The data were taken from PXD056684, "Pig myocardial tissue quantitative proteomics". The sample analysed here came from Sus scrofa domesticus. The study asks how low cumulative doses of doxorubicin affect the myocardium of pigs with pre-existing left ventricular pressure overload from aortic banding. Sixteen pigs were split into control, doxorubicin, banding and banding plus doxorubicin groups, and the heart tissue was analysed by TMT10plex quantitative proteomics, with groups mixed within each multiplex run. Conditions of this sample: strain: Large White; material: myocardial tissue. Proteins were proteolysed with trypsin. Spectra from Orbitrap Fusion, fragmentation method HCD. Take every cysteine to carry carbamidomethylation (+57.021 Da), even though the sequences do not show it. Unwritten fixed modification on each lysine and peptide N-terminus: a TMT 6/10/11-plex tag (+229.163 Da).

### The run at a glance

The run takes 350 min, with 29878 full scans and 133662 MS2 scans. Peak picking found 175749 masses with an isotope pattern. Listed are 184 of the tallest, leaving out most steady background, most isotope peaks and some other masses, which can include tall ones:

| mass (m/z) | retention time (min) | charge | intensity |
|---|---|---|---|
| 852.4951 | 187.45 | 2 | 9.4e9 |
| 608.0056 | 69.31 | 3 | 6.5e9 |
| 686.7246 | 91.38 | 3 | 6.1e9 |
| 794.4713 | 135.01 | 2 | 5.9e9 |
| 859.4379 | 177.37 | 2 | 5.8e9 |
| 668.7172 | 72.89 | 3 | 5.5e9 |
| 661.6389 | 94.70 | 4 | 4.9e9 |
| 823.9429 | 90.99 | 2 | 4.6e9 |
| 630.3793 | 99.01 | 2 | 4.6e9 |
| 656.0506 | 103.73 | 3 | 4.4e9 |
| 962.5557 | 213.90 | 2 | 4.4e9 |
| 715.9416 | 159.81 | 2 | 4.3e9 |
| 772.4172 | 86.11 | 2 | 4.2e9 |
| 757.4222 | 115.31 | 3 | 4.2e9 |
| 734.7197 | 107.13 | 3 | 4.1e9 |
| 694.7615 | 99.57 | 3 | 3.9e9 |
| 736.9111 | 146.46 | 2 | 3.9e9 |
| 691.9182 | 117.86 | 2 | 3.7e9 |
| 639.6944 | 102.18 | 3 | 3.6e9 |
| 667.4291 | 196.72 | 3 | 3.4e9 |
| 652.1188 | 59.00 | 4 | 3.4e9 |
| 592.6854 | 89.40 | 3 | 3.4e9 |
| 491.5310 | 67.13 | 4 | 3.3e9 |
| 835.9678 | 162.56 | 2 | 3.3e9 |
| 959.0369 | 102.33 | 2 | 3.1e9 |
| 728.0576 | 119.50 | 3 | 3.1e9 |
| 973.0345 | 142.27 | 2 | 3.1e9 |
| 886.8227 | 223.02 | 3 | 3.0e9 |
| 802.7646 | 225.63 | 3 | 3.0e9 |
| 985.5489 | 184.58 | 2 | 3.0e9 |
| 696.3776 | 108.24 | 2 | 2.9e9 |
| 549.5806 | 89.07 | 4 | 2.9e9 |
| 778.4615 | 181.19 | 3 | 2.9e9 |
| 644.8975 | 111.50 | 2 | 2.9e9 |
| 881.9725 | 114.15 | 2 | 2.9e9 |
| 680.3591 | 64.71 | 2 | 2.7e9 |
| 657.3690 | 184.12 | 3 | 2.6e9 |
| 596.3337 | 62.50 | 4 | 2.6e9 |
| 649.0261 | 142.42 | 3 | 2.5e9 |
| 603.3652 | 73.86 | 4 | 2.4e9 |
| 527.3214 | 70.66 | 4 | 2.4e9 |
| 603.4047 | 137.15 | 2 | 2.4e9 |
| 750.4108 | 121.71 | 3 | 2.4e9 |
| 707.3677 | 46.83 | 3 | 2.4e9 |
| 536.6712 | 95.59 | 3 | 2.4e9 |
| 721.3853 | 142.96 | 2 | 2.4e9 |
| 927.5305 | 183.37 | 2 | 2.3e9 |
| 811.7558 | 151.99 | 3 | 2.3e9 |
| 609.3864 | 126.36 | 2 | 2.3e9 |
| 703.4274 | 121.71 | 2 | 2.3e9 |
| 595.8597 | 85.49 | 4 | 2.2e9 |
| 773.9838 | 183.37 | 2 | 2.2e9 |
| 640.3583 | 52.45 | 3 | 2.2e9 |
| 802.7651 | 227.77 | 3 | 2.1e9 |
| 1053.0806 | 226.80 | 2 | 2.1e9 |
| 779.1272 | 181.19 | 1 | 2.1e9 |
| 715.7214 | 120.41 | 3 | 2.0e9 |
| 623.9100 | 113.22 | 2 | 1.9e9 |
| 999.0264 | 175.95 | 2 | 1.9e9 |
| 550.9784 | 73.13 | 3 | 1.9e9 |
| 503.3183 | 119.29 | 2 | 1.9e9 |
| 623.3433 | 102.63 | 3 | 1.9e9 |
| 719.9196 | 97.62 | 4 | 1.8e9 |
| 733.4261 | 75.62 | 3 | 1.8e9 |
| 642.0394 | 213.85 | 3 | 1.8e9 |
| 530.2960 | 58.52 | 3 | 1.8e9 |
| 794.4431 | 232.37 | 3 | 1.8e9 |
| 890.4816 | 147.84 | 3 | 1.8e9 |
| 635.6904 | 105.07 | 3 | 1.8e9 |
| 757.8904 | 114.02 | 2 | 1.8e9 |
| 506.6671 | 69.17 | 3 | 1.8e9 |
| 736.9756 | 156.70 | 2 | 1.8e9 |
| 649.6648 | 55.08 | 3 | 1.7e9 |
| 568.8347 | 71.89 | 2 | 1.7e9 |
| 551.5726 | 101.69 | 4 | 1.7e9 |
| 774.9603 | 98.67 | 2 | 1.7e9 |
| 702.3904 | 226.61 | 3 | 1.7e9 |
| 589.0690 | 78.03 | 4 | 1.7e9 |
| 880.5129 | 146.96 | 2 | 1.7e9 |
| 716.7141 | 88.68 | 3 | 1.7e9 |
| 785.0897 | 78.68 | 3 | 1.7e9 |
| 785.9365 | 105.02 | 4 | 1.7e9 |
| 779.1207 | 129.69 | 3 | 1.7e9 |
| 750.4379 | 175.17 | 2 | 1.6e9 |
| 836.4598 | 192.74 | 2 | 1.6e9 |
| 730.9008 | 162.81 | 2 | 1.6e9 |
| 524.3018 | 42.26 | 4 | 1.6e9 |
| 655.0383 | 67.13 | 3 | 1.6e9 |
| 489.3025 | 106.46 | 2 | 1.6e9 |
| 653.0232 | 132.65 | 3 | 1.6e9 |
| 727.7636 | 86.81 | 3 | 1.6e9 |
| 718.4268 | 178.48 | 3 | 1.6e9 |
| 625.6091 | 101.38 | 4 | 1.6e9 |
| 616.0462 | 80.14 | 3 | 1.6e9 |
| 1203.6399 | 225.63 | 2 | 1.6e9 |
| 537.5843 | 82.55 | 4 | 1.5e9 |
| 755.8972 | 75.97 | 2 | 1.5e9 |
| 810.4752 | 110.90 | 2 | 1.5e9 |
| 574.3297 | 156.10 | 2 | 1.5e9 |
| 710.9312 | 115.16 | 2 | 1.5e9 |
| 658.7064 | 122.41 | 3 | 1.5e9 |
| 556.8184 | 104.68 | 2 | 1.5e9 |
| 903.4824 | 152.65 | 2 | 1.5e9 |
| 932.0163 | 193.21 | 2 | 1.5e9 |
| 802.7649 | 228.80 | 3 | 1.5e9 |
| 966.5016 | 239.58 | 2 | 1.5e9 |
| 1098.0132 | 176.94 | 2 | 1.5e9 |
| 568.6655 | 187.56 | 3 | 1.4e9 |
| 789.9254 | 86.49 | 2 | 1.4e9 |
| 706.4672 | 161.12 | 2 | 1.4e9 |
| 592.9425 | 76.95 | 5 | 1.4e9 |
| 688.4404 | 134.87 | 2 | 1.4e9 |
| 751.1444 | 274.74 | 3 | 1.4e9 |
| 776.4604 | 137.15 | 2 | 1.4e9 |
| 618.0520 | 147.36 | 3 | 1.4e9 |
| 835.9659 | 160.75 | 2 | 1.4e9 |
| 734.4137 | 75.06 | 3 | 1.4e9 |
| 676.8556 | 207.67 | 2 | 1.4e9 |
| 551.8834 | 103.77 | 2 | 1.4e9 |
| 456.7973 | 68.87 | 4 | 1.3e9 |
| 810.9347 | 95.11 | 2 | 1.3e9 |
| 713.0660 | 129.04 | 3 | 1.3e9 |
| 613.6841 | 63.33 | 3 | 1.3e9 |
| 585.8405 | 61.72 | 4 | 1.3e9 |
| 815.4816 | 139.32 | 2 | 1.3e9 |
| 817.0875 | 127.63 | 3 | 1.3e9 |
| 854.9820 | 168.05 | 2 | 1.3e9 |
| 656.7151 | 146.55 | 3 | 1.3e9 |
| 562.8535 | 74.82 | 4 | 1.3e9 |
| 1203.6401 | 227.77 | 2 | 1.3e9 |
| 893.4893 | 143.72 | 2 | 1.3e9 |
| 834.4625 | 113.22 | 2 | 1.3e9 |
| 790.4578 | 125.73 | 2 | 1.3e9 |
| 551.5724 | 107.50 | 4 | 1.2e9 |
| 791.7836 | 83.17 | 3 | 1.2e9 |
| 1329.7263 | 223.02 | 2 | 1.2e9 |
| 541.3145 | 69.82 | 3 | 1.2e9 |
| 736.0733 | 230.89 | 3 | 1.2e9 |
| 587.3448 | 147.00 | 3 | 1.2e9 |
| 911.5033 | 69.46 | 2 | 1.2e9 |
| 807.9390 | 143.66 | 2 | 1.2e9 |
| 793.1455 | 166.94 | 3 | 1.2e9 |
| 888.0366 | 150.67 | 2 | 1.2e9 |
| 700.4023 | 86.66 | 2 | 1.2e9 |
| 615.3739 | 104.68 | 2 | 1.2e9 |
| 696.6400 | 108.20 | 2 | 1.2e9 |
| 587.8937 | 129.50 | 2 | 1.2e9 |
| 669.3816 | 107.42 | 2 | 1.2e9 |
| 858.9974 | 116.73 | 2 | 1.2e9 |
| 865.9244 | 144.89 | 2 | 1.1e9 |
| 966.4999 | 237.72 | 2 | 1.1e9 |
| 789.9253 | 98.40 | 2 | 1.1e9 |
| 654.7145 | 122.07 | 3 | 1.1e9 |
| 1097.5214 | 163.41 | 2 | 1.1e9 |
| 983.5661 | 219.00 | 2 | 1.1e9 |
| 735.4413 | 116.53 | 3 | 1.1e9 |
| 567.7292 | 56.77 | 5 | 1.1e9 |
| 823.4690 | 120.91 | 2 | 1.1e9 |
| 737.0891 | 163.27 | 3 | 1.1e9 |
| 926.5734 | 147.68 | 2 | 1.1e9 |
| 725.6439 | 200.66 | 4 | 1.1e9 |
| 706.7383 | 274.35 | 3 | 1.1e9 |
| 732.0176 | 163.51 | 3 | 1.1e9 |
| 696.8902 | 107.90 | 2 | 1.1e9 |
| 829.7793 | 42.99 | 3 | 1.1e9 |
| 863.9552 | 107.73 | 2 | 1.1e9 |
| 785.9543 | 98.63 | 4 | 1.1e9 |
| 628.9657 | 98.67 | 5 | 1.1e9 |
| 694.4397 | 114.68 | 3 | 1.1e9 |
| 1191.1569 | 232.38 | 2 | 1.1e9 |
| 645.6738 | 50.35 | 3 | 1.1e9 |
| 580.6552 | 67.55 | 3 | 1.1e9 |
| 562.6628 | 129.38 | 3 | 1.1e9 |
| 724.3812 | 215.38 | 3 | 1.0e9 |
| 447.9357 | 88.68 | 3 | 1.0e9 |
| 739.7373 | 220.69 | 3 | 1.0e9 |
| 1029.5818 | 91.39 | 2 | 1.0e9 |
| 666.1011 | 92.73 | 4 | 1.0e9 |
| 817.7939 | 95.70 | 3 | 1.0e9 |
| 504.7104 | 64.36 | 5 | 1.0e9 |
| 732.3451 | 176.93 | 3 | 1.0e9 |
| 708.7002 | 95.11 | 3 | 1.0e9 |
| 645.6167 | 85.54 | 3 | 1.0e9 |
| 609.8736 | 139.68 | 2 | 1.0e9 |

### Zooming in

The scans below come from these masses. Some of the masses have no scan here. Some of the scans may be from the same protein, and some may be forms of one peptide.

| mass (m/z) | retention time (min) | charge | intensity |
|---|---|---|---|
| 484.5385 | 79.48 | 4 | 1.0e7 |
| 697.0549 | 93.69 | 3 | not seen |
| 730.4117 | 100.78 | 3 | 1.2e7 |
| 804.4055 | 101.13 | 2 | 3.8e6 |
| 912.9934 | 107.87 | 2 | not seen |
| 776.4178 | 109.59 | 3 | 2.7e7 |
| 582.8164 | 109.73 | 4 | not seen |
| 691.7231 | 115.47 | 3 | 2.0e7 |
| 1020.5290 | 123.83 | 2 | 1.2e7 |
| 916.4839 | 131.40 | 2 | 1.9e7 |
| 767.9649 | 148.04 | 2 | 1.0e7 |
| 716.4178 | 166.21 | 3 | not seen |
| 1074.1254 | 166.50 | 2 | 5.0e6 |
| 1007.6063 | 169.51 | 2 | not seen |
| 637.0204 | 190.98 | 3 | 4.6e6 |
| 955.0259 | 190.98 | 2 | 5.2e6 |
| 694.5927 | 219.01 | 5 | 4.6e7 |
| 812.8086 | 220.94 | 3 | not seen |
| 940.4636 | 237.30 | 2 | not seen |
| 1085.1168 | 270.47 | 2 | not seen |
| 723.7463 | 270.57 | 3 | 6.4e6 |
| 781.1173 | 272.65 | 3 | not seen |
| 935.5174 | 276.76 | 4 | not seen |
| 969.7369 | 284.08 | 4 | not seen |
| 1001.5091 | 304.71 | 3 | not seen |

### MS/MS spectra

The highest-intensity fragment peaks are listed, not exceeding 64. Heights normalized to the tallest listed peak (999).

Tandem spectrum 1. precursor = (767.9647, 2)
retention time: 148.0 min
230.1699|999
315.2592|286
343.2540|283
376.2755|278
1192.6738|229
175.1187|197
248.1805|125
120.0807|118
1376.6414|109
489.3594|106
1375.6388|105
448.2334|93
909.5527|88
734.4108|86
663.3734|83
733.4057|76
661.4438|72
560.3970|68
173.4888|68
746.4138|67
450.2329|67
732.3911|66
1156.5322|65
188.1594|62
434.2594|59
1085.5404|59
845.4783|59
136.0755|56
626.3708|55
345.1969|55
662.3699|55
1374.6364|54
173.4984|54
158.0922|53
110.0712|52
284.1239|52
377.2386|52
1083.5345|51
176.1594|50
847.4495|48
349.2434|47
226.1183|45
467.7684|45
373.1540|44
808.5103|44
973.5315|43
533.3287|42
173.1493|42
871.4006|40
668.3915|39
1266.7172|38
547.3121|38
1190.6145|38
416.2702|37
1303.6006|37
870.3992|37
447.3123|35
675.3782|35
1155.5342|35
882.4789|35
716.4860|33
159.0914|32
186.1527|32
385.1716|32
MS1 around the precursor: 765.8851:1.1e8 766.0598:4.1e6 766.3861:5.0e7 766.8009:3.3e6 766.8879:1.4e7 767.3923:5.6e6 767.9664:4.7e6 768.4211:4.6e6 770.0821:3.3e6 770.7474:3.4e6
Ranking:
- IPADTFTALK (99%)
Peaks accounted for: 230.1699 = intact tag; 315.2592 = a1; 343.2540 = b1; 376.2755 = y1; 1192.6738 = y9; 120.0807 = Imm-F; 489.3594 = y2; 909.5527 = y6; 661.4438 = y4; 560.3970 = y3; 626.3708 = b4; 284.1239 = PAD internal; 808.5103 = y5; 385.1716 = PADT internal

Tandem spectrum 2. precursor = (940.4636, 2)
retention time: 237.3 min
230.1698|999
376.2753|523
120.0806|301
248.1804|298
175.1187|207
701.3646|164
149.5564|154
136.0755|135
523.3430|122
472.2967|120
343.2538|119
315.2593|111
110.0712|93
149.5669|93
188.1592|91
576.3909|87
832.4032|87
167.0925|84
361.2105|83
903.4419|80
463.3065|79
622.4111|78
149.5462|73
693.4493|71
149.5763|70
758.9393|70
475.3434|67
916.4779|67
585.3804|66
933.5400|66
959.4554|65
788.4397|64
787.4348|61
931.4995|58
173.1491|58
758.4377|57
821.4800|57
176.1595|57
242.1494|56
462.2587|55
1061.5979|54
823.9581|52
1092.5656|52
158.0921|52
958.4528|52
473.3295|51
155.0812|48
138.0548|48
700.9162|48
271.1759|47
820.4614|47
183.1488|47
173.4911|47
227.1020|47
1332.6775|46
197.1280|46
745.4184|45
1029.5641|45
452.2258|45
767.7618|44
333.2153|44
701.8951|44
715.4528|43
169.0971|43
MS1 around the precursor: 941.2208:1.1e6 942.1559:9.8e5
Ranking:
- LLEDSEESSEEAVGR as its M+1 isotope (60%)
- other (40%)
Peaks accounted for: 230.1698 = intact tag; 175.1187 = y1; 343.2538 = b1; 315.2593 = a1; 916.4779 = b6; 585.3804 = b3; 788.4397 = b5 isotope; 787.4348 = b5; 158.0921 = y1-NH3

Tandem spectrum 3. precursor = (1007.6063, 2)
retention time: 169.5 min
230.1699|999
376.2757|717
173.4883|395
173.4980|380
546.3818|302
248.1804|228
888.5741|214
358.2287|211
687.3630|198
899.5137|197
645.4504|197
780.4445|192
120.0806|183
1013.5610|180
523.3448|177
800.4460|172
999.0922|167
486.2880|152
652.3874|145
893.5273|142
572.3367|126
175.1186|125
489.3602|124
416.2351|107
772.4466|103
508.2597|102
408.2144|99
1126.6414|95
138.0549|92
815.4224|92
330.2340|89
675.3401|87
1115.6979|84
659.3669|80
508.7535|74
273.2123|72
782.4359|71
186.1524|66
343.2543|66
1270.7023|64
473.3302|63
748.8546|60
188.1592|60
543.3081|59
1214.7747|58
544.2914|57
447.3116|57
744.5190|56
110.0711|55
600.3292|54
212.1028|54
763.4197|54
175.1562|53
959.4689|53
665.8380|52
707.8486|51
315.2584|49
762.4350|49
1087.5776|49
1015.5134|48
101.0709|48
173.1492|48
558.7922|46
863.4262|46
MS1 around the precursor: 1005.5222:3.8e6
Ranking:
- QQGGSIVNIGSVVGLK (99%)
Peaks accounted for: 230.1699 = intact tag; 376.2757 = y1; 546.3818 = y3; 888.5741 = y7; 358.2287 = b1; 687.3630 = b5; 899.5137 = b7; 645.4504 = y4; 1013.5610 = b8; 800.4460 = b6; 999.0922 = parent-NH3++; 486.2880 = b2; 572.3367 = a4; 489.3602 = y2; 772.4466 = a6; 1126.6414 = b9; 330.2340 = a1; 1115.6979 = y9; 659.3669 = a5; 782.4359 = b6-H2O; 1270.7023 = b11; 543.3081 = b3; 1214.7747 = y10; 744.5190 = y5; 600.3292 = b4; 101.0709 = Imm-Q

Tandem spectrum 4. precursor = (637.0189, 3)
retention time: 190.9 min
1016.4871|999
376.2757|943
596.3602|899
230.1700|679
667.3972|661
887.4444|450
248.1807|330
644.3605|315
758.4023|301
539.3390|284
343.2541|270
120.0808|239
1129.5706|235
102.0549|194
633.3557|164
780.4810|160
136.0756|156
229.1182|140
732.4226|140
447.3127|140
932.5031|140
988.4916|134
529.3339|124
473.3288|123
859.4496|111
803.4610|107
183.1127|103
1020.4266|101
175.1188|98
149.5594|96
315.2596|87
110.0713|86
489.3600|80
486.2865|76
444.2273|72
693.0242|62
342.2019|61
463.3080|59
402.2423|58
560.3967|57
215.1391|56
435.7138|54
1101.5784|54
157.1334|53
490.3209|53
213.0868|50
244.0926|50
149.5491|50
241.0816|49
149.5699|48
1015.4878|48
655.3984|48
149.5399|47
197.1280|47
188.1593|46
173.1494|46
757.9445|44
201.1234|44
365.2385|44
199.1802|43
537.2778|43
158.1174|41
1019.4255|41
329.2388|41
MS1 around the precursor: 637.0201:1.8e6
Ranking:
- IWDNEELLAGYK (99%)
Peaks accounted for: 1016.4871 = b6; 376.2757 = y1; 596.3602 = y3; 230.1700 = intact tag; 667.3972 = y4; 887.4444 = b5; 644.3605 = b3; 758.4023 = b4; 539.3390 = y2; 343.2541 = b1; 1129.5706 = b7; 102.0549 = Imm-E; 633.3557 = y9++; 780.4810 = y5; 136.0756 = Imm-Y; 988.4916 = a6; 529.3339 = b2; 859.4496 = a5; 315.2596 = a1; 1101.5784 = a7; 244.0926 = NE internal

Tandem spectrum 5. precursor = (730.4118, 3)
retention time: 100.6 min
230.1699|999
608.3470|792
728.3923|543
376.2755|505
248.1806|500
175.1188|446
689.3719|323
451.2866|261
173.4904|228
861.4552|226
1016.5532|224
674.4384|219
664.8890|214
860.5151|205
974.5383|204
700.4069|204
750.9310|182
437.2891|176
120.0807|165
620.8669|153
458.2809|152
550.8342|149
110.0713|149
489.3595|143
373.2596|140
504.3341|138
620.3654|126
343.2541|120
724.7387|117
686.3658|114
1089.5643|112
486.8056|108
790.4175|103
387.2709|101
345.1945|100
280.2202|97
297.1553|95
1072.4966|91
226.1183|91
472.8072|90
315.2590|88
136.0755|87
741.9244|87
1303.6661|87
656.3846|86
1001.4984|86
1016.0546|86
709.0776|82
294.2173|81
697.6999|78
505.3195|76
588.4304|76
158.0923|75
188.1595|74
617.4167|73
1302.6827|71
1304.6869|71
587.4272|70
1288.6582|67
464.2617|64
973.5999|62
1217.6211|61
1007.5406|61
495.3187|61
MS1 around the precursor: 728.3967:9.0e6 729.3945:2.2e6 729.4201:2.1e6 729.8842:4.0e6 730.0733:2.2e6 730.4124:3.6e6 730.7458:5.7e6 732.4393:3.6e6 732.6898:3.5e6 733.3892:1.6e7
Ranking:
- KWQAQDLATPQAFAR (99%)
Peaks accounted for: 230.1699 = intact tag; 608.3470 = b6++; 175.1188 = y1; 689.3719 = y6; 451.2866 = b3++; 861.4552 = y8; 664.8890 = b7++; 974.5383 = y9; 700.4069 = b8++; 750.9310 = b9++; 120.0807 = Imm-F; 550.8342 = b5++; 724.7387 = parent-NH3+++; 1089.5643 = y10; 486.8056 = b4++; 790.4175 = y7; 297.1553 = PQA internal; 741.9244 = b9-H2O++; 294.2173 = b1++; 158.0923 = y1-NH3; 587.4272 = b1; 1288.6582 = y12; 464.2617 = y4; 1217.6211 = y11

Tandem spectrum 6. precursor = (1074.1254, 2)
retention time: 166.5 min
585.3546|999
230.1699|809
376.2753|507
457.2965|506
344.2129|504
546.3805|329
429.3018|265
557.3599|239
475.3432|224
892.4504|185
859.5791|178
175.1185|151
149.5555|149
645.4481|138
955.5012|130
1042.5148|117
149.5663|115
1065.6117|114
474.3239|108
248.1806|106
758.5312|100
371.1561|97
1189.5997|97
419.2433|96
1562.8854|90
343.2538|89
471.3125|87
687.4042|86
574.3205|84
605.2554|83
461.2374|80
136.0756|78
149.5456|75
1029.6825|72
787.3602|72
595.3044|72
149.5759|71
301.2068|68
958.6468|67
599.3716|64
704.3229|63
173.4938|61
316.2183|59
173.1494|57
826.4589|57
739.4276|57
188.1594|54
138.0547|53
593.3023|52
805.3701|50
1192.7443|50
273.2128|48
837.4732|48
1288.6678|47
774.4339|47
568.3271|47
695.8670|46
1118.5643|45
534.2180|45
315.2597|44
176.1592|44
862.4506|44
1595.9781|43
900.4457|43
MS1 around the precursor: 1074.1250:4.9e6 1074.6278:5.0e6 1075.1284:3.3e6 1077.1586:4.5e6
Ranking:
- NLQPGSEYAVTLVAVK (99%)
Peaks accounted for: 585.3546 = b3; 230.1699 = intact tag; 376.2753 = y1; 457.2965 = b2; 344.2129 = b1; 546.3805 = y3; 429.3018 = a2; 557.3599 = a3; 475.3432 = y2; 859.5791 = y6; 645.4481 = y4; 955.5012 = b7; 1065.6117 = parent-NH3++; 758.5312 = y5; 371.1561 = PGSE internal; 1189.5997 = b9; 1562.8854 = y13; 605.2554 = PGSEYA internal; 136.0756 = Imm-Y; 1029.6825 = y8; 958.6468 = y7; 316.2183 = a1; 826.4589 = b6; 739.4276 = b5; 1192.7443 = y9; 837.4732 = y14-NH3++; 1288.6678 = b10; 568.3271 = b3-NH3; 1118.5643 = b8; 534.2180 = PGSEY internal

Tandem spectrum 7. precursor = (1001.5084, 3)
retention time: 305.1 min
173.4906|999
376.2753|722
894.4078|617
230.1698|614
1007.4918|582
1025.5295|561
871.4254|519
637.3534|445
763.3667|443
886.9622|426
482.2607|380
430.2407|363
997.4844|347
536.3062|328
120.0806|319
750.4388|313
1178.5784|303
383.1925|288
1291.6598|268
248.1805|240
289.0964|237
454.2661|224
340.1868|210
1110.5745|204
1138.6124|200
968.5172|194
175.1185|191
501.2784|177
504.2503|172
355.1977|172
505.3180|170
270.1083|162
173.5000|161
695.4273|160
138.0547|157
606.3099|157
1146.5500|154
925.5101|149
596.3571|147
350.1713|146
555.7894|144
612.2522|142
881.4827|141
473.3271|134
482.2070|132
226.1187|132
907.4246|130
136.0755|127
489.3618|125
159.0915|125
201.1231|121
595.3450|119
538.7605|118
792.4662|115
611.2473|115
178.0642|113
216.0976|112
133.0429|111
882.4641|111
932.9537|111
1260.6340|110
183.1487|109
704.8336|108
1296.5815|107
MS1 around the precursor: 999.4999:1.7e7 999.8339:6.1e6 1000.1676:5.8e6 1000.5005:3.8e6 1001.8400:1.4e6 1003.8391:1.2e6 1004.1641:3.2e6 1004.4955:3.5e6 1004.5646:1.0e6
Ranking:
- TSTEDMLCQLQTNLLGSMLTCK (99%)
Peaks accounted for: 376.2753 = y1; 894.4078 = b6; 230.1698 = intact tag; 1007.4918 = b7; 1025.5295 = y7; 637.3534 = y3; 763.3667 = b5; 536.3062 = y2; 750.4388 = y4; 1138.6124 = y8; 968.5172 = y6; 881.4827 = y5; 133.0429 = Imm-C(cam)

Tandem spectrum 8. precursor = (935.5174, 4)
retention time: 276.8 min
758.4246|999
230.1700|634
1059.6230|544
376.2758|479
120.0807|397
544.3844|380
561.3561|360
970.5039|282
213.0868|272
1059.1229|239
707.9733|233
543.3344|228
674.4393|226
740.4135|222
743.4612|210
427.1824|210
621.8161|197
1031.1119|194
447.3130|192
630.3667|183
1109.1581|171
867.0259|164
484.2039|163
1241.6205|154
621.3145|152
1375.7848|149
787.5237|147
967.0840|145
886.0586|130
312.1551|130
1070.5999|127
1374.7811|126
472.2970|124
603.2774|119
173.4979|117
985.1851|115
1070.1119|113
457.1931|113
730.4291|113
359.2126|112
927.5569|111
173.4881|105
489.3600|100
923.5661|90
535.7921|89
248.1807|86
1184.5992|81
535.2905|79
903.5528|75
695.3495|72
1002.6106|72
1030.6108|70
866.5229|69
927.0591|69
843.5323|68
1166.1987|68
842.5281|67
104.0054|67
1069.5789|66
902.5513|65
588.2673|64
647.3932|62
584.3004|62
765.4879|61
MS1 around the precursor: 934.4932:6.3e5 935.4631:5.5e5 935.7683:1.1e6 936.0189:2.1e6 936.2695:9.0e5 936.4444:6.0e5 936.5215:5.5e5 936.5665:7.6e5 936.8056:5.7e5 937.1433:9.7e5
Ranking: unassigned

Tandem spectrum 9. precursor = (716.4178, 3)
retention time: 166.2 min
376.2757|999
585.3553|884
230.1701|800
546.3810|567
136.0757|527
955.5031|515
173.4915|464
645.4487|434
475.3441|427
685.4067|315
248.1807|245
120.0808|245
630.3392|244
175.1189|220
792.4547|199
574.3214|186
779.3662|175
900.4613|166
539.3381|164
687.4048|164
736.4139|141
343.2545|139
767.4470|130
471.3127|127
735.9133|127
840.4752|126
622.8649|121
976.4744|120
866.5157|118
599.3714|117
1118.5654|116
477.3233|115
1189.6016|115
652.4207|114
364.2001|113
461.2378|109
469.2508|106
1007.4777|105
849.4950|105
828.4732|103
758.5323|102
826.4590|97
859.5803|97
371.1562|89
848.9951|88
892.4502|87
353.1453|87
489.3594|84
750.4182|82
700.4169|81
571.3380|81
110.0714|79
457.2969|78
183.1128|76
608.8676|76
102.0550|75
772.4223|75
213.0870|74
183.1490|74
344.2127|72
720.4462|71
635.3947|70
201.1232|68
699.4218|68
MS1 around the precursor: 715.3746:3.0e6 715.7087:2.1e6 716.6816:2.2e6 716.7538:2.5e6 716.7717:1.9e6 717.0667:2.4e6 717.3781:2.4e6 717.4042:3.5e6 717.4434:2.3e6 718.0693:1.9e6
Same neutral mass as scan 6, at another charge and at about the same time. Recurring here: that scan's b8, b9, y1, y2, y3, y4, y5 and y6.
Ranking:
- NLQPGSEYAVTLVAVK (99%)
Peaks accounted for: 376.2757 = y1; 585.3553 = b3; 230.1701 = intact tag; 546.3810 = y3; 136.0757 = Imm-Y; 955.5031 = b7; 645.4487 = y4; 475.3441 = y2; 471.3127 = y7-NH3++; 1118.5654 = b8; 1189.6016 = b9; 758.5323 = y5; 826.4590 = b6; 859.5803 = y6; 371.1562 = PGSE internal; 457.2969 = b2; 183.1128 = VT-H2O internal; 102.0550 = Imm-E; 344.2127 = b1; 201.1232 = VT internal

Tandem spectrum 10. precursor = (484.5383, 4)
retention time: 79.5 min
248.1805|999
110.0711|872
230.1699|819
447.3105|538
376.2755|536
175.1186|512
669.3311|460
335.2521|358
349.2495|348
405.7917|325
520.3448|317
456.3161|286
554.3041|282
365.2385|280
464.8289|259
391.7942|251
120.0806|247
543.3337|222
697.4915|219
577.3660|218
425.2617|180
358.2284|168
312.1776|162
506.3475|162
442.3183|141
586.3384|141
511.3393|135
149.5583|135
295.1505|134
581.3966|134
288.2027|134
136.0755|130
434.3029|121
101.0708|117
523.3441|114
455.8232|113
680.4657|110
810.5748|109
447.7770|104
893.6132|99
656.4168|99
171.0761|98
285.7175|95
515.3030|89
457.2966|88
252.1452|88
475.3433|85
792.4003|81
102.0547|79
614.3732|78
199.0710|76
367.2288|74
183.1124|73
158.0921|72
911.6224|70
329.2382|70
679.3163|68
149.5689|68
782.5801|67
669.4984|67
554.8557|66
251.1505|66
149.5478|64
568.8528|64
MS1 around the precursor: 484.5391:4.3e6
Ranking:
- RLVVITQNIDELHR (99%)
Peaks accounted for: 110.0711 = Imm-H; 230.1699 = intact tag; 447.3105 = b6-H2O++; 175.1186 = y1; 669.3311 = y5; 349.2495 = b4++; 405.7917 = b5++; 520.3448 = b7++; 456.3161 = b6++; 554.3041 = y4; 697.4915 = b4; 577.3660 = b8++; 425.2617 = y3; 312.1776 = y2; 511.3393 = b7-H2O++; 295.1505 = y2-NH3; 581.3966 = b3-NH3; 101.0708 = Imm-Q; 680.4657 = b4-NH3; 810.5748 = b5; 893.6132 = b6-H2O; 102.0547 = Imm-E; 158.0921 = y1-NH3; 911.6224 = b6; 782.5801 = a5; 669.4984 = a4; 251.1505 = LH internal; 568.8528 = b8-NH3++

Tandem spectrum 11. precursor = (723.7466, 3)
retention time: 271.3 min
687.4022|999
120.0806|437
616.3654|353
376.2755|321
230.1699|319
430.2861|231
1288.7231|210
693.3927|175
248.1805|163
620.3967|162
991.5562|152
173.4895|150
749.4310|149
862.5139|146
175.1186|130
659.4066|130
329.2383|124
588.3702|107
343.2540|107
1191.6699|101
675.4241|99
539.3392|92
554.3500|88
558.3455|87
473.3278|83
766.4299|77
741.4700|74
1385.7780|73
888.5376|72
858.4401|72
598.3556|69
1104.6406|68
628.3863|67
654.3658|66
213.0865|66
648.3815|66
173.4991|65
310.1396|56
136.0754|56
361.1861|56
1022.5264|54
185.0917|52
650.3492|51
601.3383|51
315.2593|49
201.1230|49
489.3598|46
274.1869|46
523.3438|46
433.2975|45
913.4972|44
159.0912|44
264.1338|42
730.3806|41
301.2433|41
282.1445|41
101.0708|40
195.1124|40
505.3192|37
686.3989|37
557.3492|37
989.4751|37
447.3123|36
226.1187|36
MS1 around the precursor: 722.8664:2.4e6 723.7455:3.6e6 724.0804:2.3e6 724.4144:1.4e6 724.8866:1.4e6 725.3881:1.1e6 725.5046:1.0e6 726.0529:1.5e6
Ranking:
- VTWAPPPSIELTNFLVR (99%)
Peaks accounted for: 687.4022 = b4; 120.0806 = Imm-F; 616.3654 = b3; 230.1699 = intact tag; 430.2861 = b2; 1288.7231 = y11; 693.3927 = y12++; 991.5562 = y8; 749.4310 = y6; 862.5139 = y7; 175.1186 = y1; 659.4066 = a4; 329.2383 = b1; 588.3702 = a3; 1191.6699 = y10; 1385.7780 = y12; 598.3556 = b3-H2O; 1104.6406 = y9; 648.3815 = y5; 185.0917 = PS internal; 201.1230 = SI internal; 274.1869 = y2; 159.0912 = Imm-W; 264.1338 = PPS-H2O internal; 301.2433 = a1; 282.1445 = PPS internal; 195.1124 = PP internal

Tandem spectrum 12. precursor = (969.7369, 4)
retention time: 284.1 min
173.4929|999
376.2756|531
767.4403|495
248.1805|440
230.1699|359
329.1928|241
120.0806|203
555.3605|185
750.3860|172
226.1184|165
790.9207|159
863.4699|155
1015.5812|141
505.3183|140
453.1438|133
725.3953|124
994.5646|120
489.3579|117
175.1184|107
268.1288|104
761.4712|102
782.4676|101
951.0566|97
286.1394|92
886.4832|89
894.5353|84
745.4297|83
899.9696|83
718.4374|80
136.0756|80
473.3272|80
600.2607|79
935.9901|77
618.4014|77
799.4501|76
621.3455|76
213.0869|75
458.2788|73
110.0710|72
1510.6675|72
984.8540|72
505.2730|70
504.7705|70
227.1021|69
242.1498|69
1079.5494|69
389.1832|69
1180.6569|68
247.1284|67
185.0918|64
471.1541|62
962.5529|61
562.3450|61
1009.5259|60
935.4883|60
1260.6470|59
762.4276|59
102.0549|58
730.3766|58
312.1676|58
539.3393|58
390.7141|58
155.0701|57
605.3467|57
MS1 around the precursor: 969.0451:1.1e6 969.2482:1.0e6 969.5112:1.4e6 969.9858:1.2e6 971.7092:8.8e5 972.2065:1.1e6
Ranking:
- VEYELSEEGDEPQYLDLPSTATSVNIPDLLPGR (90%)
Peaks accounted for: 767.4403 = y7; 230.1699 = intact tag; 329.1928 = y3; 555.3605 = y5; 750.3860 = b4; 863.4699 = b5; 994.5646 = y9; 175.1184 = y1; 268.1288 = PST-H2O internal; 286.1394 = PST internal; 136.0756 = Imm-Y; 621.3455 = b3; 458.2788 = b2; 1079.5494 = b7; 389.1832 = PQY internal; 1180.6569 = y11; 102.0549 = Imm-E; 730.3766 = PQYLDL internal; 312.1676 = y3-NH3

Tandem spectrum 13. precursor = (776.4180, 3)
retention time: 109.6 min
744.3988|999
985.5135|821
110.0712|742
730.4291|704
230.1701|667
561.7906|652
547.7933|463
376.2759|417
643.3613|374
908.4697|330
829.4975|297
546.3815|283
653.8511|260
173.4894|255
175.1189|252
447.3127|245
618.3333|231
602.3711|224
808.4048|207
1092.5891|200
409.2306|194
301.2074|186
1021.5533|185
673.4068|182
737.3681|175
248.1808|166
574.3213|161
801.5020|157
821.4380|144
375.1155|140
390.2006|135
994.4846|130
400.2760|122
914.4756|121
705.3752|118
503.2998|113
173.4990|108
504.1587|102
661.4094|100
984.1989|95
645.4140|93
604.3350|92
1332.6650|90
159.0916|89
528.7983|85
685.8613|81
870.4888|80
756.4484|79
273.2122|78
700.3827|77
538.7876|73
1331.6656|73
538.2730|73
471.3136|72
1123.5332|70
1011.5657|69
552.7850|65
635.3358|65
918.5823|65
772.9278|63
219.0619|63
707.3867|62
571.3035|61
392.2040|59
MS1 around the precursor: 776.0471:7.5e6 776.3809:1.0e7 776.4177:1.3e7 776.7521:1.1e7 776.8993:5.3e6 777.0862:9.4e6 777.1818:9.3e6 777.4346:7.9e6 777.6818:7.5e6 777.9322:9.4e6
Ranking:
- AVAGDLGGDHLALSCDVAK (99%)
Peaks accounted for: 985.5135 = b9; 110.0712 = Imm-H; 230.1701 = intact tag; 561.7906 = b10++; 376.2759 = y1; 643.3613 = b5; 908.4697 = y6; 546.3815 = y3; 653.8511 = b12++; 447.3127 = y2; 618.3333 = b11++; 1092.5891 = y8; 301.2074 = b1; 1021.5533 = y7; 821.4380 = y5; 400.2760 = b2; 661.4094 = y4; 870.4888 = b8; 756.4484 = b6; 273.2122 = a1; 471.3136 = b3; 552.7850 = b10-H2O++

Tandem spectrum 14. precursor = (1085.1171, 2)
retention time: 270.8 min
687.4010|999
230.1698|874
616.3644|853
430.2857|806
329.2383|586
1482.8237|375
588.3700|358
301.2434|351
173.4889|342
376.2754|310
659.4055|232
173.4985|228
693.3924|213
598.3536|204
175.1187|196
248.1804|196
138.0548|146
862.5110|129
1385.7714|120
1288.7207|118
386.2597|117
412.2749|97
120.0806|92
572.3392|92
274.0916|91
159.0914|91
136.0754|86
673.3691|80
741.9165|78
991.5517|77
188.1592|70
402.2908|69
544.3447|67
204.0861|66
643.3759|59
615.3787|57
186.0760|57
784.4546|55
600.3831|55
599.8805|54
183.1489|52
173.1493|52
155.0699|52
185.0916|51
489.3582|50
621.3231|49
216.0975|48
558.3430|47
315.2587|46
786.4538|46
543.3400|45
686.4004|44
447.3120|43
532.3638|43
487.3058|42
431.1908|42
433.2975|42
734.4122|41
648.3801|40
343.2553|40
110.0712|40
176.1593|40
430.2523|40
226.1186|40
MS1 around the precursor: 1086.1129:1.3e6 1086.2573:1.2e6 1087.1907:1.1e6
The same neutral mass as scan 11, in a different charge state and at about the same time. Shared peaks include scan 11's b4, y1, y5, y7, y8, y11, y12 and y12++.
Ranking:
- VTWAPPPSIELTNFLVR (99%)
Peaks accounted for: 687.4010 = b4; 230.1698 = intact tag; 616.3644 = b3; 430.2857 = b2; 329.2383 = b1; 1482.8237 = y13; 588.3700 = a3; 301.2434 = a1; 659.4055 = a4; 693.3924 = y12++; 598.3536 = b3-H2O; 175.1187 = y1; 862.5110 = y7; 1385.7714 = y12; 1288.7207 = y11; 412.2749 = b2-H2O; 120.0806 = Imm-F; 159.0914 = Imm-W; 741.9165 = y13++; 991.5517 = y8; 402.2908 = a2; 784.4546 = b5; 185.0916 = PS internal; 621.3231 = PPPSIE internal; 216.0975 = TN internal; 648.3801 = y5

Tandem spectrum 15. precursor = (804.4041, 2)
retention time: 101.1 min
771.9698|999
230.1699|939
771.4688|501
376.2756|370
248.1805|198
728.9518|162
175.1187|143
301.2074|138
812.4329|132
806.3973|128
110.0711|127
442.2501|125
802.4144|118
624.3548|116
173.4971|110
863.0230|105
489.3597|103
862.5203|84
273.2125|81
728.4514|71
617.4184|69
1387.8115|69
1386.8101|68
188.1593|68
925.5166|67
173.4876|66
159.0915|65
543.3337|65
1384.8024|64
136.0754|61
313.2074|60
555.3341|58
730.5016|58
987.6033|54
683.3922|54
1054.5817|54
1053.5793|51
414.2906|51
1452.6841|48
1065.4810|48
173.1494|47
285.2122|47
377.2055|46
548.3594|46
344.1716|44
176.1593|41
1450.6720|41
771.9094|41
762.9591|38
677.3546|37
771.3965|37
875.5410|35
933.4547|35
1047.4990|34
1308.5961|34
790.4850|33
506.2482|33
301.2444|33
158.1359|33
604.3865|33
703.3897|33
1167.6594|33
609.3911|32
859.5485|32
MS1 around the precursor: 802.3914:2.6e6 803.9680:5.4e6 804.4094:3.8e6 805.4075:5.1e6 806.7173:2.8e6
Ranking:
- ALESGDMNTVWR (90%)
Peaks accounted for: 230.1699 = intact tag; 175.1187 = y1; 301.2074 = b1; 806.3973 = y6; 802.4144 = b6; 273.2125 = a1; 159.0915 = Imm-W; 543.3337 = b3; 414.2906 = b2; 1065.4810 = y9; 344.1716 = y2-NH3; 933.4547 = b7; 1047.4990 = b8
Likely interfering peptide: M[+15.9949]ELQEIQLK (2+, m/z 803.47): 376.2756 = y1; 489.3597 = y2; 506.2482 = b2; 617.4184 = y3; 730.5016 = y4; 859.5485 = y5; 987.6033 = y6

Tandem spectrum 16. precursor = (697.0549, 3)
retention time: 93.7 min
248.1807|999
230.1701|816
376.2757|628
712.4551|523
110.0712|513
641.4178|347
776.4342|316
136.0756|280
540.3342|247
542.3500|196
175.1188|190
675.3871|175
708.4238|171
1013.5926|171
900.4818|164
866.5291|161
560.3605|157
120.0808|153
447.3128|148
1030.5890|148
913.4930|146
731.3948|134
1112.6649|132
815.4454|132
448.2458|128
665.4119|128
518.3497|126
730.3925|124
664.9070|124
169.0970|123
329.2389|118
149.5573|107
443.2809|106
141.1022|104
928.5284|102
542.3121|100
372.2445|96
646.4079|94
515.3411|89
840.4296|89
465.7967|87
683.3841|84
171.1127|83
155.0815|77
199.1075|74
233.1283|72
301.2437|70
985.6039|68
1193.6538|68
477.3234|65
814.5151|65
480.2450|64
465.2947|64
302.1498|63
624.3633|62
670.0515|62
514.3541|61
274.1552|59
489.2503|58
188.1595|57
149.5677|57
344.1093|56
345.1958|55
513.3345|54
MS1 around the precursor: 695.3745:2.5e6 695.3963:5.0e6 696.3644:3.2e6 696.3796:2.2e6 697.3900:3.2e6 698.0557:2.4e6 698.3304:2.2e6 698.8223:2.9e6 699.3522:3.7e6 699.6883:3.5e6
Ranking:
- VNVVAPGFVHTDM[+15.9949]TK (99%)
Peaks accounted for: 230.1701 = intact tag; 376.2757 = y1; 712.4551 = b5; 110.0712 = Imm-H; 641.4178 = b4; 776.4342 = y5-CH4SO; 542.3500 = b3; 675.3871 = y4-CH4SO; 1013.5926 = b8; 866.5291 = b7; 560.3605 = y3-CH4SO; 120.0808 = Imm-F; 913.4930 = y6-CH4SO; 1112.6649 = b9; 329.2389 = b1; 443.2809 = b2; 840.4296 = y5; 301.2437 = a1; 985.6039 = a8; 477.3234 = y2; 480.2450 = y6-H2O++; 302.1498 = PGF internal; 624.3633 = y3; 514.3541 = a3; 489.2503 = y6++

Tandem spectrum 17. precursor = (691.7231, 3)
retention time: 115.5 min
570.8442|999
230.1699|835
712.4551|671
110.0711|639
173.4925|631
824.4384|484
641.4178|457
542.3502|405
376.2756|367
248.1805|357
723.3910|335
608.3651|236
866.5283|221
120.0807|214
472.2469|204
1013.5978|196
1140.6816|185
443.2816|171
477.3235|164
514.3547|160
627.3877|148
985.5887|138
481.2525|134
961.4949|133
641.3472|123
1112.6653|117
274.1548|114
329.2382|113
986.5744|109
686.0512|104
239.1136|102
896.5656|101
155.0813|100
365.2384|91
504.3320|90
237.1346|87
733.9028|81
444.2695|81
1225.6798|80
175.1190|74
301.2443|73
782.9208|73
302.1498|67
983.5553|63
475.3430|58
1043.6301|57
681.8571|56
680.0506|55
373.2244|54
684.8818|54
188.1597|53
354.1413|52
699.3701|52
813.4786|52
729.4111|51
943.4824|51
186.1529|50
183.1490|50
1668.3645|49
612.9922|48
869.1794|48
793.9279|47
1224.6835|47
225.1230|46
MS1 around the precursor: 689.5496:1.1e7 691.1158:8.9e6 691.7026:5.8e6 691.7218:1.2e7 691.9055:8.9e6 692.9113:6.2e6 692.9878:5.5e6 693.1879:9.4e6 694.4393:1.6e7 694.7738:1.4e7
Relative to scan 16, this peptide measures about 16.00 Da lighter. The peaks in common include that scan's b3, b4, b5, b7, b8, b9, y1 and y2. Shifted by that mass, divided by the ion's charge: that scan's y3 to 608.3651, y5 to 824.4384, y6++ to 481.2525.
Ranking:
- VNVVAPGFVHTDMTK (99%)
Peaks accounted for: 230.1699 = intact tag; 712.4551 = b5; 110.0711 = Imm-H; 824.4384 = y5; 641.4178 = b4; 542.3502 = b3; 376.2756 = y1; 723.3910 = y4; 608.3651 = y3; 866.5283 = b7; 120.0807 = Imm-F; 472.2469 = y6-H2O++; 1013.5978 = b8; 443.2816 = b2; 477.3235 = y2; 514.3547 = a3; 481.2525 = y6++; 961.4949 = y6; 1112.6653 = b9; 329.2382 = b1; 686.0512 = parent-NH3+++; 239.1136 = HT internal; 155.0813 = PG internal; 237.1346 = VH internal; 301.2443 = a1; 302.1498 = PGF internal; 354.1413 = HTD internal; 943.4824 = y6-H2O

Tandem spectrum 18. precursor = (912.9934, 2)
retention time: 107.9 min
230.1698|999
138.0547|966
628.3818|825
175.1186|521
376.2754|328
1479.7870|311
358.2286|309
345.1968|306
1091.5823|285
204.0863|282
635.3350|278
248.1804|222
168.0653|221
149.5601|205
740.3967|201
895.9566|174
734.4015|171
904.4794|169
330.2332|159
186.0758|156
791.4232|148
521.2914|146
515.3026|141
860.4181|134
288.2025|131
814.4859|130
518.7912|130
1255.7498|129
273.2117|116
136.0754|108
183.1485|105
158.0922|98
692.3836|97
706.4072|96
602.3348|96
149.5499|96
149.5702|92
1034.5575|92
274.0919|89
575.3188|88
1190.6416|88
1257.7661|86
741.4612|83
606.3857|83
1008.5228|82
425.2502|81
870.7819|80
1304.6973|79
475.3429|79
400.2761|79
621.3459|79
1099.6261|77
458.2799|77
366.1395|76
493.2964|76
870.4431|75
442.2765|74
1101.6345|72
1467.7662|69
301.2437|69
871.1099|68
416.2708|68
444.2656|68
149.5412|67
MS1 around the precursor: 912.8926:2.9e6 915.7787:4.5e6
Ranking:
- QYNVGPSASQYLLR (99%)
Peaks accounted for: 230.1698 = intact tag; 175.1186 = y1; 358.2286 = b1; 1091.5823 = y10; 635.3350 = b3; 734.4015 = b4; 904.4794 = parent-NH3++; 330.2332 = a1; 791.4232 = b5; 521.2914 = b2; 288.2025 = y2; 136.0754 = Imm-Y; 158.0922 = y1-NH3; 706.4072 = a4; 1034.5575 = y9; 1190.6416 = y11; 1304.6973 = y12; 493.2964 = a2; 1467.7662 = y13

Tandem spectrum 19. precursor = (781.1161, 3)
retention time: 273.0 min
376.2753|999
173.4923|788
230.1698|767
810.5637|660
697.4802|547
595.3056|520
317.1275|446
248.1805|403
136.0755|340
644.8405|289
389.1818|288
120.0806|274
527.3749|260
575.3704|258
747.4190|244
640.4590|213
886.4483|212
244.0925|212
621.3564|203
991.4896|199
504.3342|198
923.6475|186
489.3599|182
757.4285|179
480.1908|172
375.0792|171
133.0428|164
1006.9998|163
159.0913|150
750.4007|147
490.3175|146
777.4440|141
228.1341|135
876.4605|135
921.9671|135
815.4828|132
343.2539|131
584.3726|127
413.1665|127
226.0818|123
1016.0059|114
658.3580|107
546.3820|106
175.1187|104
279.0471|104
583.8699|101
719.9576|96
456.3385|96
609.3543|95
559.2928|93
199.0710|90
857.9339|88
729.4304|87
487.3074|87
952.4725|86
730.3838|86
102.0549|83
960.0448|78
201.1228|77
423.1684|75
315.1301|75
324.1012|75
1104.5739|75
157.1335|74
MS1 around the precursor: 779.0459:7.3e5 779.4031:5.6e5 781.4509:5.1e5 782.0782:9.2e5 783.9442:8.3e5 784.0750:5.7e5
Ranking:
- ILAIGLINEALDEGDAQK (99%)
Peaks accounted for: 376.2753 = y1; 230.1698 = intact tag; 810.5637 = b6; 697.4802 = b5; 527.3749 = b3; 575.3704 = y3; 747.4190 = y5; 640.4590 = b4; 244.0925 = GDA internal; 991.4896 = y7; 504.3342 = y2; 923.6475 = b7; 876.4605 = y6; 343.2539 = b1; 456.3385 = b2; 487.3074 = y2-NH3; 102.0549 = Imm-E; 315.1301 = NEA internal; 1104.5739 = y8

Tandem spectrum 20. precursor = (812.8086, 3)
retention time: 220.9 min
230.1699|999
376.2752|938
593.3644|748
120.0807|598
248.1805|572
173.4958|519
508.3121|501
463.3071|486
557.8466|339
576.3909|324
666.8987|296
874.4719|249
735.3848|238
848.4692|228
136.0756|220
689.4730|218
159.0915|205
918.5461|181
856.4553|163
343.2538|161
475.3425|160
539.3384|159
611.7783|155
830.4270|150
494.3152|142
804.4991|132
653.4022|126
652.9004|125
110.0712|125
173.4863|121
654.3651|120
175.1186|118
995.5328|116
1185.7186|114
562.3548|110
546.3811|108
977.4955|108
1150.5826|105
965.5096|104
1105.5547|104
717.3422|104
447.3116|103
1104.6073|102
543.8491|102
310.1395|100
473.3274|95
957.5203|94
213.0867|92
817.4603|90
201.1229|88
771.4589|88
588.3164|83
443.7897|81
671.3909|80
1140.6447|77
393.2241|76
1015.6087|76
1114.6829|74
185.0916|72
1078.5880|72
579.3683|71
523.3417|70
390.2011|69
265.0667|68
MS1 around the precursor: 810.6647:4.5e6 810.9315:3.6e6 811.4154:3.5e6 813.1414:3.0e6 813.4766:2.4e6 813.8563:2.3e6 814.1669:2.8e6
Ranking:
- LKGEEVAFWNDLLSK (99%)
Peaks accounted for: 230.1699 = intact tag; 376.2752 = y1; 593.3644 = b7++; 120.0807 = Imm-F; 508.3121 = b5++; 463.3071 = y2; 557.8466 = b6++; 576.3909 = y3; 666.8987 = b8++; 874.4719 = b11++; 689.4730 = y4; 159.0915 = Imm-W; 918.5461 = y6; 343.2538 = b1; 804.4991 = y5; 1185.7186 = b7; 201.1229 = LS internal; 443.7897 = b4++; 1015.6087 = b5; 1114.6829 = b6

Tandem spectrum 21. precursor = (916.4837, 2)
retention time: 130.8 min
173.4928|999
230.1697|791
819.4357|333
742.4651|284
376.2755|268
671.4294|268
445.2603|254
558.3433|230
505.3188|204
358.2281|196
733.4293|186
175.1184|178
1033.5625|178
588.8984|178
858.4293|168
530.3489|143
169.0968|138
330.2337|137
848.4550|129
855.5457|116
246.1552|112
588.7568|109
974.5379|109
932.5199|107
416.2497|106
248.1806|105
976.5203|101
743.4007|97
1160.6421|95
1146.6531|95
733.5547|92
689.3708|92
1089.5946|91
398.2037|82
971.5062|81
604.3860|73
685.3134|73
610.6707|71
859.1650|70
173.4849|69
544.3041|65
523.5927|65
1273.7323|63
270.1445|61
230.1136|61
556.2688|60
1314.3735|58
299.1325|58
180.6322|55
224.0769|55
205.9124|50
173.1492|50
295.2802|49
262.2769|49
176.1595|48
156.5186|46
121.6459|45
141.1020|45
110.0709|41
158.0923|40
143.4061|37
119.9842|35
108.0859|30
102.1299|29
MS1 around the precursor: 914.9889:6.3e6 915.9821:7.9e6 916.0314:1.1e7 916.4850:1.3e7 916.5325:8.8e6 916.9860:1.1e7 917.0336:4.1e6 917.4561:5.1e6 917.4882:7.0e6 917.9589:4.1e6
Relative to scan 5, the neutral mass is about 357.26 Da lighter. The peaks in common include scan 5's y1, y6 and y9.
Ranking:
- WQAQDLATPQAFAR (90%)
Peaks accounted for: 230.1697 = intact tag; 175.1184 = y1; 858.4293 = b5; 246.1552 = y2; 974.5379 = y9; 416.2497 = b1; 743.4007 = b4; 689.3708 = y6; 971.5062 = b6; 544.3041 = b2; 158.0923 = y1-NH3

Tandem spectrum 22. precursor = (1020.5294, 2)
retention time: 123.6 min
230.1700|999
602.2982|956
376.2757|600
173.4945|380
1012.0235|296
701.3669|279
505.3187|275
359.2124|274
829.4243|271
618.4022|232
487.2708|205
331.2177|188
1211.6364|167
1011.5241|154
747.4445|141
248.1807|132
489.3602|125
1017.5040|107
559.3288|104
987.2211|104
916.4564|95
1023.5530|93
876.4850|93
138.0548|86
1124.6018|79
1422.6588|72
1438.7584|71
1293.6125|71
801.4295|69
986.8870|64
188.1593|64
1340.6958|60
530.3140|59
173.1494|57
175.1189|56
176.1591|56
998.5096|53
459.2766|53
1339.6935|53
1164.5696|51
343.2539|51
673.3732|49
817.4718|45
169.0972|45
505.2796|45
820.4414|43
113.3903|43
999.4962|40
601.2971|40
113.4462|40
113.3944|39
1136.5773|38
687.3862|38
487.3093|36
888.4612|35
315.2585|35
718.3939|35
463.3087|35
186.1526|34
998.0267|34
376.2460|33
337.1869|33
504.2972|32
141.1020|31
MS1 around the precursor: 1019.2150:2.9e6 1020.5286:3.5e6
Ranking:
- EQDVQSTFEEIEK (99%)
Peaks accounted for: 230.1700 = intact tag; 602.2982 = b3; 376.2757 = y1; 1012.0235 = parent-NH3++; 701.3669 = b4; 505.3187 = y2; 359.2124 = b1; 829.4243 = b5; 618.4022 = y3; 487.2708 = b2; 331.2177 = a1; 1211.6364 = y8; 1011.5241 = parent-H2O++; 747.4445 = y4; 1017.5040 = b7; 916.4564 = b6; 1023.5530 = y6; 876.4850 = y5; 1124.6018 = y7; 1422.6588 = b10; 1438.7584 = y10; 1293.6125 = b9; 801.4295 = a5; 1340.6958 = y9 isotope; 459.2766 = a2; 1339.6935 = y9; 1164.5696 = b8; 673.3732 = a4; 999.4962 = b7-H2O; 1136.5773 = a8; 487.3093 = y2-H2O; 888.4612 = a6

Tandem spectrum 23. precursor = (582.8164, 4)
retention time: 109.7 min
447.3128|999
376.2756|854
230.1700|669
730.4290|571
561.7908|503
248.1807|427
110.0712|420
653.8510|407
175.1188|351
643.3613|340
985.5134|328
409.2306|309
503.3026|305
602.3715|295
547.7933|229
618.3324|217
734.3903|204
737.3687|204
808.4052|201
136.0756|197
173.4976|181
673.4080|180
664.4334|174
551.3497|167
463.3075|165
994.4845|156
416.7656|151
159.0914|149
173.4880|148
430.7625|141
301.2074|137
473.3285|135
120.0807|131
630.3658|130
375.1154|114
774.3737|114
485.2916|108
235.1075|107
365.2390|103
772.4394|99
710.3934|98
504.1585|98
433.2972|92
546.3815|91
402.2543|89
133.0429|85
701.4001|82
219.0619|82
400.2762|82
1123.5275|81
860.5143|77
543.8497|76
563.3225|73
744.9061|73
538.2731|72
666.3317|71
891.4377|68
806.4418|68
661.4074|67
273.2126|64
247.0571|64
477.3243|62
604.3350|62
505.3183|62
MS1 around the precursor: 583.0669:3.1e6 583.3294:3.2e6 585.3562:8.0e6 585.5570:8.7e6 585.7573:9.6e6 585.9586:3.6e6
Ranking:
- AVAGDLGGDHLALSCDVAK as its M+1 isotope (99%)
Peaks accounted for: 447.3128 = y2; 376.2756 = y1; 230.1700 = intact tag; 561.7908 = b10++; 110.0712 = Imm-H; 653.8510 = b12++; 643.3613 = b5; 985.5134 = b9; 618.3324 = b11++; 301.2074 = b1; 710.3934 = b13++; 546.3815 = y3; 133.0429 = Imm-C(cam); 400.2762 = b2; 744.9061 = b14-H2O++; 891.4377 = b16++; 661.4074 = y4; 273.2126 = a1

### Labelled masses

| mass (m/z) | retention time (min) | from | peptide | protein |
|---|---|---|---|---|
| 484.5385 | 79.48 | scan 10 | RLVVITQNIDELHR | SIRT5 |
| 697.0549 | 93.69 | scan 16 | VNVVAPGFVHTDM[+15.9949]TK | CBR4 |
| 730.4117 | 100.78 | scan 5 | KWQAQDLATPQAFAR | SIRT5 |
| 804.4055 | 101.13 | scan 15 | ALESGDMNTVWR | ZNF774 |
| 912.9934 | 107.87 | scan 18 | QYNVGPSASQYLLR | FN1 |
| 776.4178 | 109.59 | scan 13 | AVAGDLGGDHLALSCDVAK | CBR4 |
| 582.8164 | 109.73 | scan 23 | AVAGDLGGDHLALSCDVAK as its M+1 isotope | CBR4 |
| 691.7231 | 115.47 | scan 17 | VNVVAPGFVHTDMTK | CBR4 |
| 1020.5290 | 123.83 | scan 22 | EQDVQSTFEEIEK | CBR4 |
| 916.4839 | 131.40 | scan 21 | WQAQDLATPQAFAR | SIRT5 |
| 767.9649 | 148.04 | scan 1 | IPADTFTALK | ZNF774 |
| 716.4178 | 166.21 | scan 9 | NLQPGSEYAVTLVAVK | FN1 |
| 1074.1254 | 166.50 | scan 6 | NLQPGSEYAVTLVAVK | FN1 |
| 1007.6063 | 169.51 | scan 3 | QQGGSIVNIGSVVGLK | CBR4 |
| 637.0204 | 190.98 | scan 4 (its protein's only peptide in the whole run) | IWDNEELLAGYK | NARS1 (rests on one peptide) |
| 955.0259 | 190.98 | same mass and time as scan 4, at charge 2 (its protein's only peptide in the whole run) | IWDNEELLAGYK | NARS1 (rests on one peptide) |
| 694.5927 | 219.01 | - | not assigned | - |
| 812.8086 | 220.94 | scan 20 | LKGEEVAFWNDLLSK | Liver carboxylesterase (Q29550) |
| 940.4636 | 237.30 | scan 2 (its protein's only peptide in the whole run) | LLEDSEESSEEAVGR as its M+1 isotope (uncertain) | DHX16, if the peptide is right (rests on one peptide) |
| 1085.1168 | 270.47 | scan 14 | VTWAPPPSIELTNFLVR | FN1 |
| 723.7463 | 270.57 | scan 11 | VTWAPPPSIELTNFLVR | FN1 |
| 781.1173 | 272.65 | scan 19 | ILAIGLINEALDEGDAQK | ZNF774 |
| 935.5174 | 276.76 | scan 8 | not assigned | - |
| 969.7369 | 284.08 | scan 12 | VEYELSEEGDEPQYLDLPSTATSVNIPDLLPGR | FN1 |
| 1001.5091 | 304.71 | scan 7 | TSTEDMLCQLQTNLLGSMLTCK | CBR4 |

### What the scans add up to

- Scans 1, 15 and 19: 3 peptides of Ras GTPase-activating-like protein IQGAP1 (ZNF774, A0A8D1QUC7). These scans cover residues 284-293, 518-529 and 591-608 of its 1709 residues.
- Scans 3, 7, 13, 16, 17, 22 and 23: 5 peptides of 3-oxoacyl-[acyl-carrier-protein] reductase (CBR4, A0A8D0R983). These scans cover residues 41-72, 95-116, 125-140 and 173-187 of its 237 residues.
- Scans 5, 10 and 21: 3 peptides of NAD-dependent protein deacylase sirtuin-5, mitochondrial (SIRT5, A0A8D1SFF9). These scans cover residues 79-93 and 134-147 of its 314 residues.
- Scans 6, 9, 11, 12, 14 and 18: 4 peptides of Fibronectin (FN1, A0A8D1VDG8). These scans cover residues 753-785, 1042-1071 and 1377-1393 of its 2478 residues.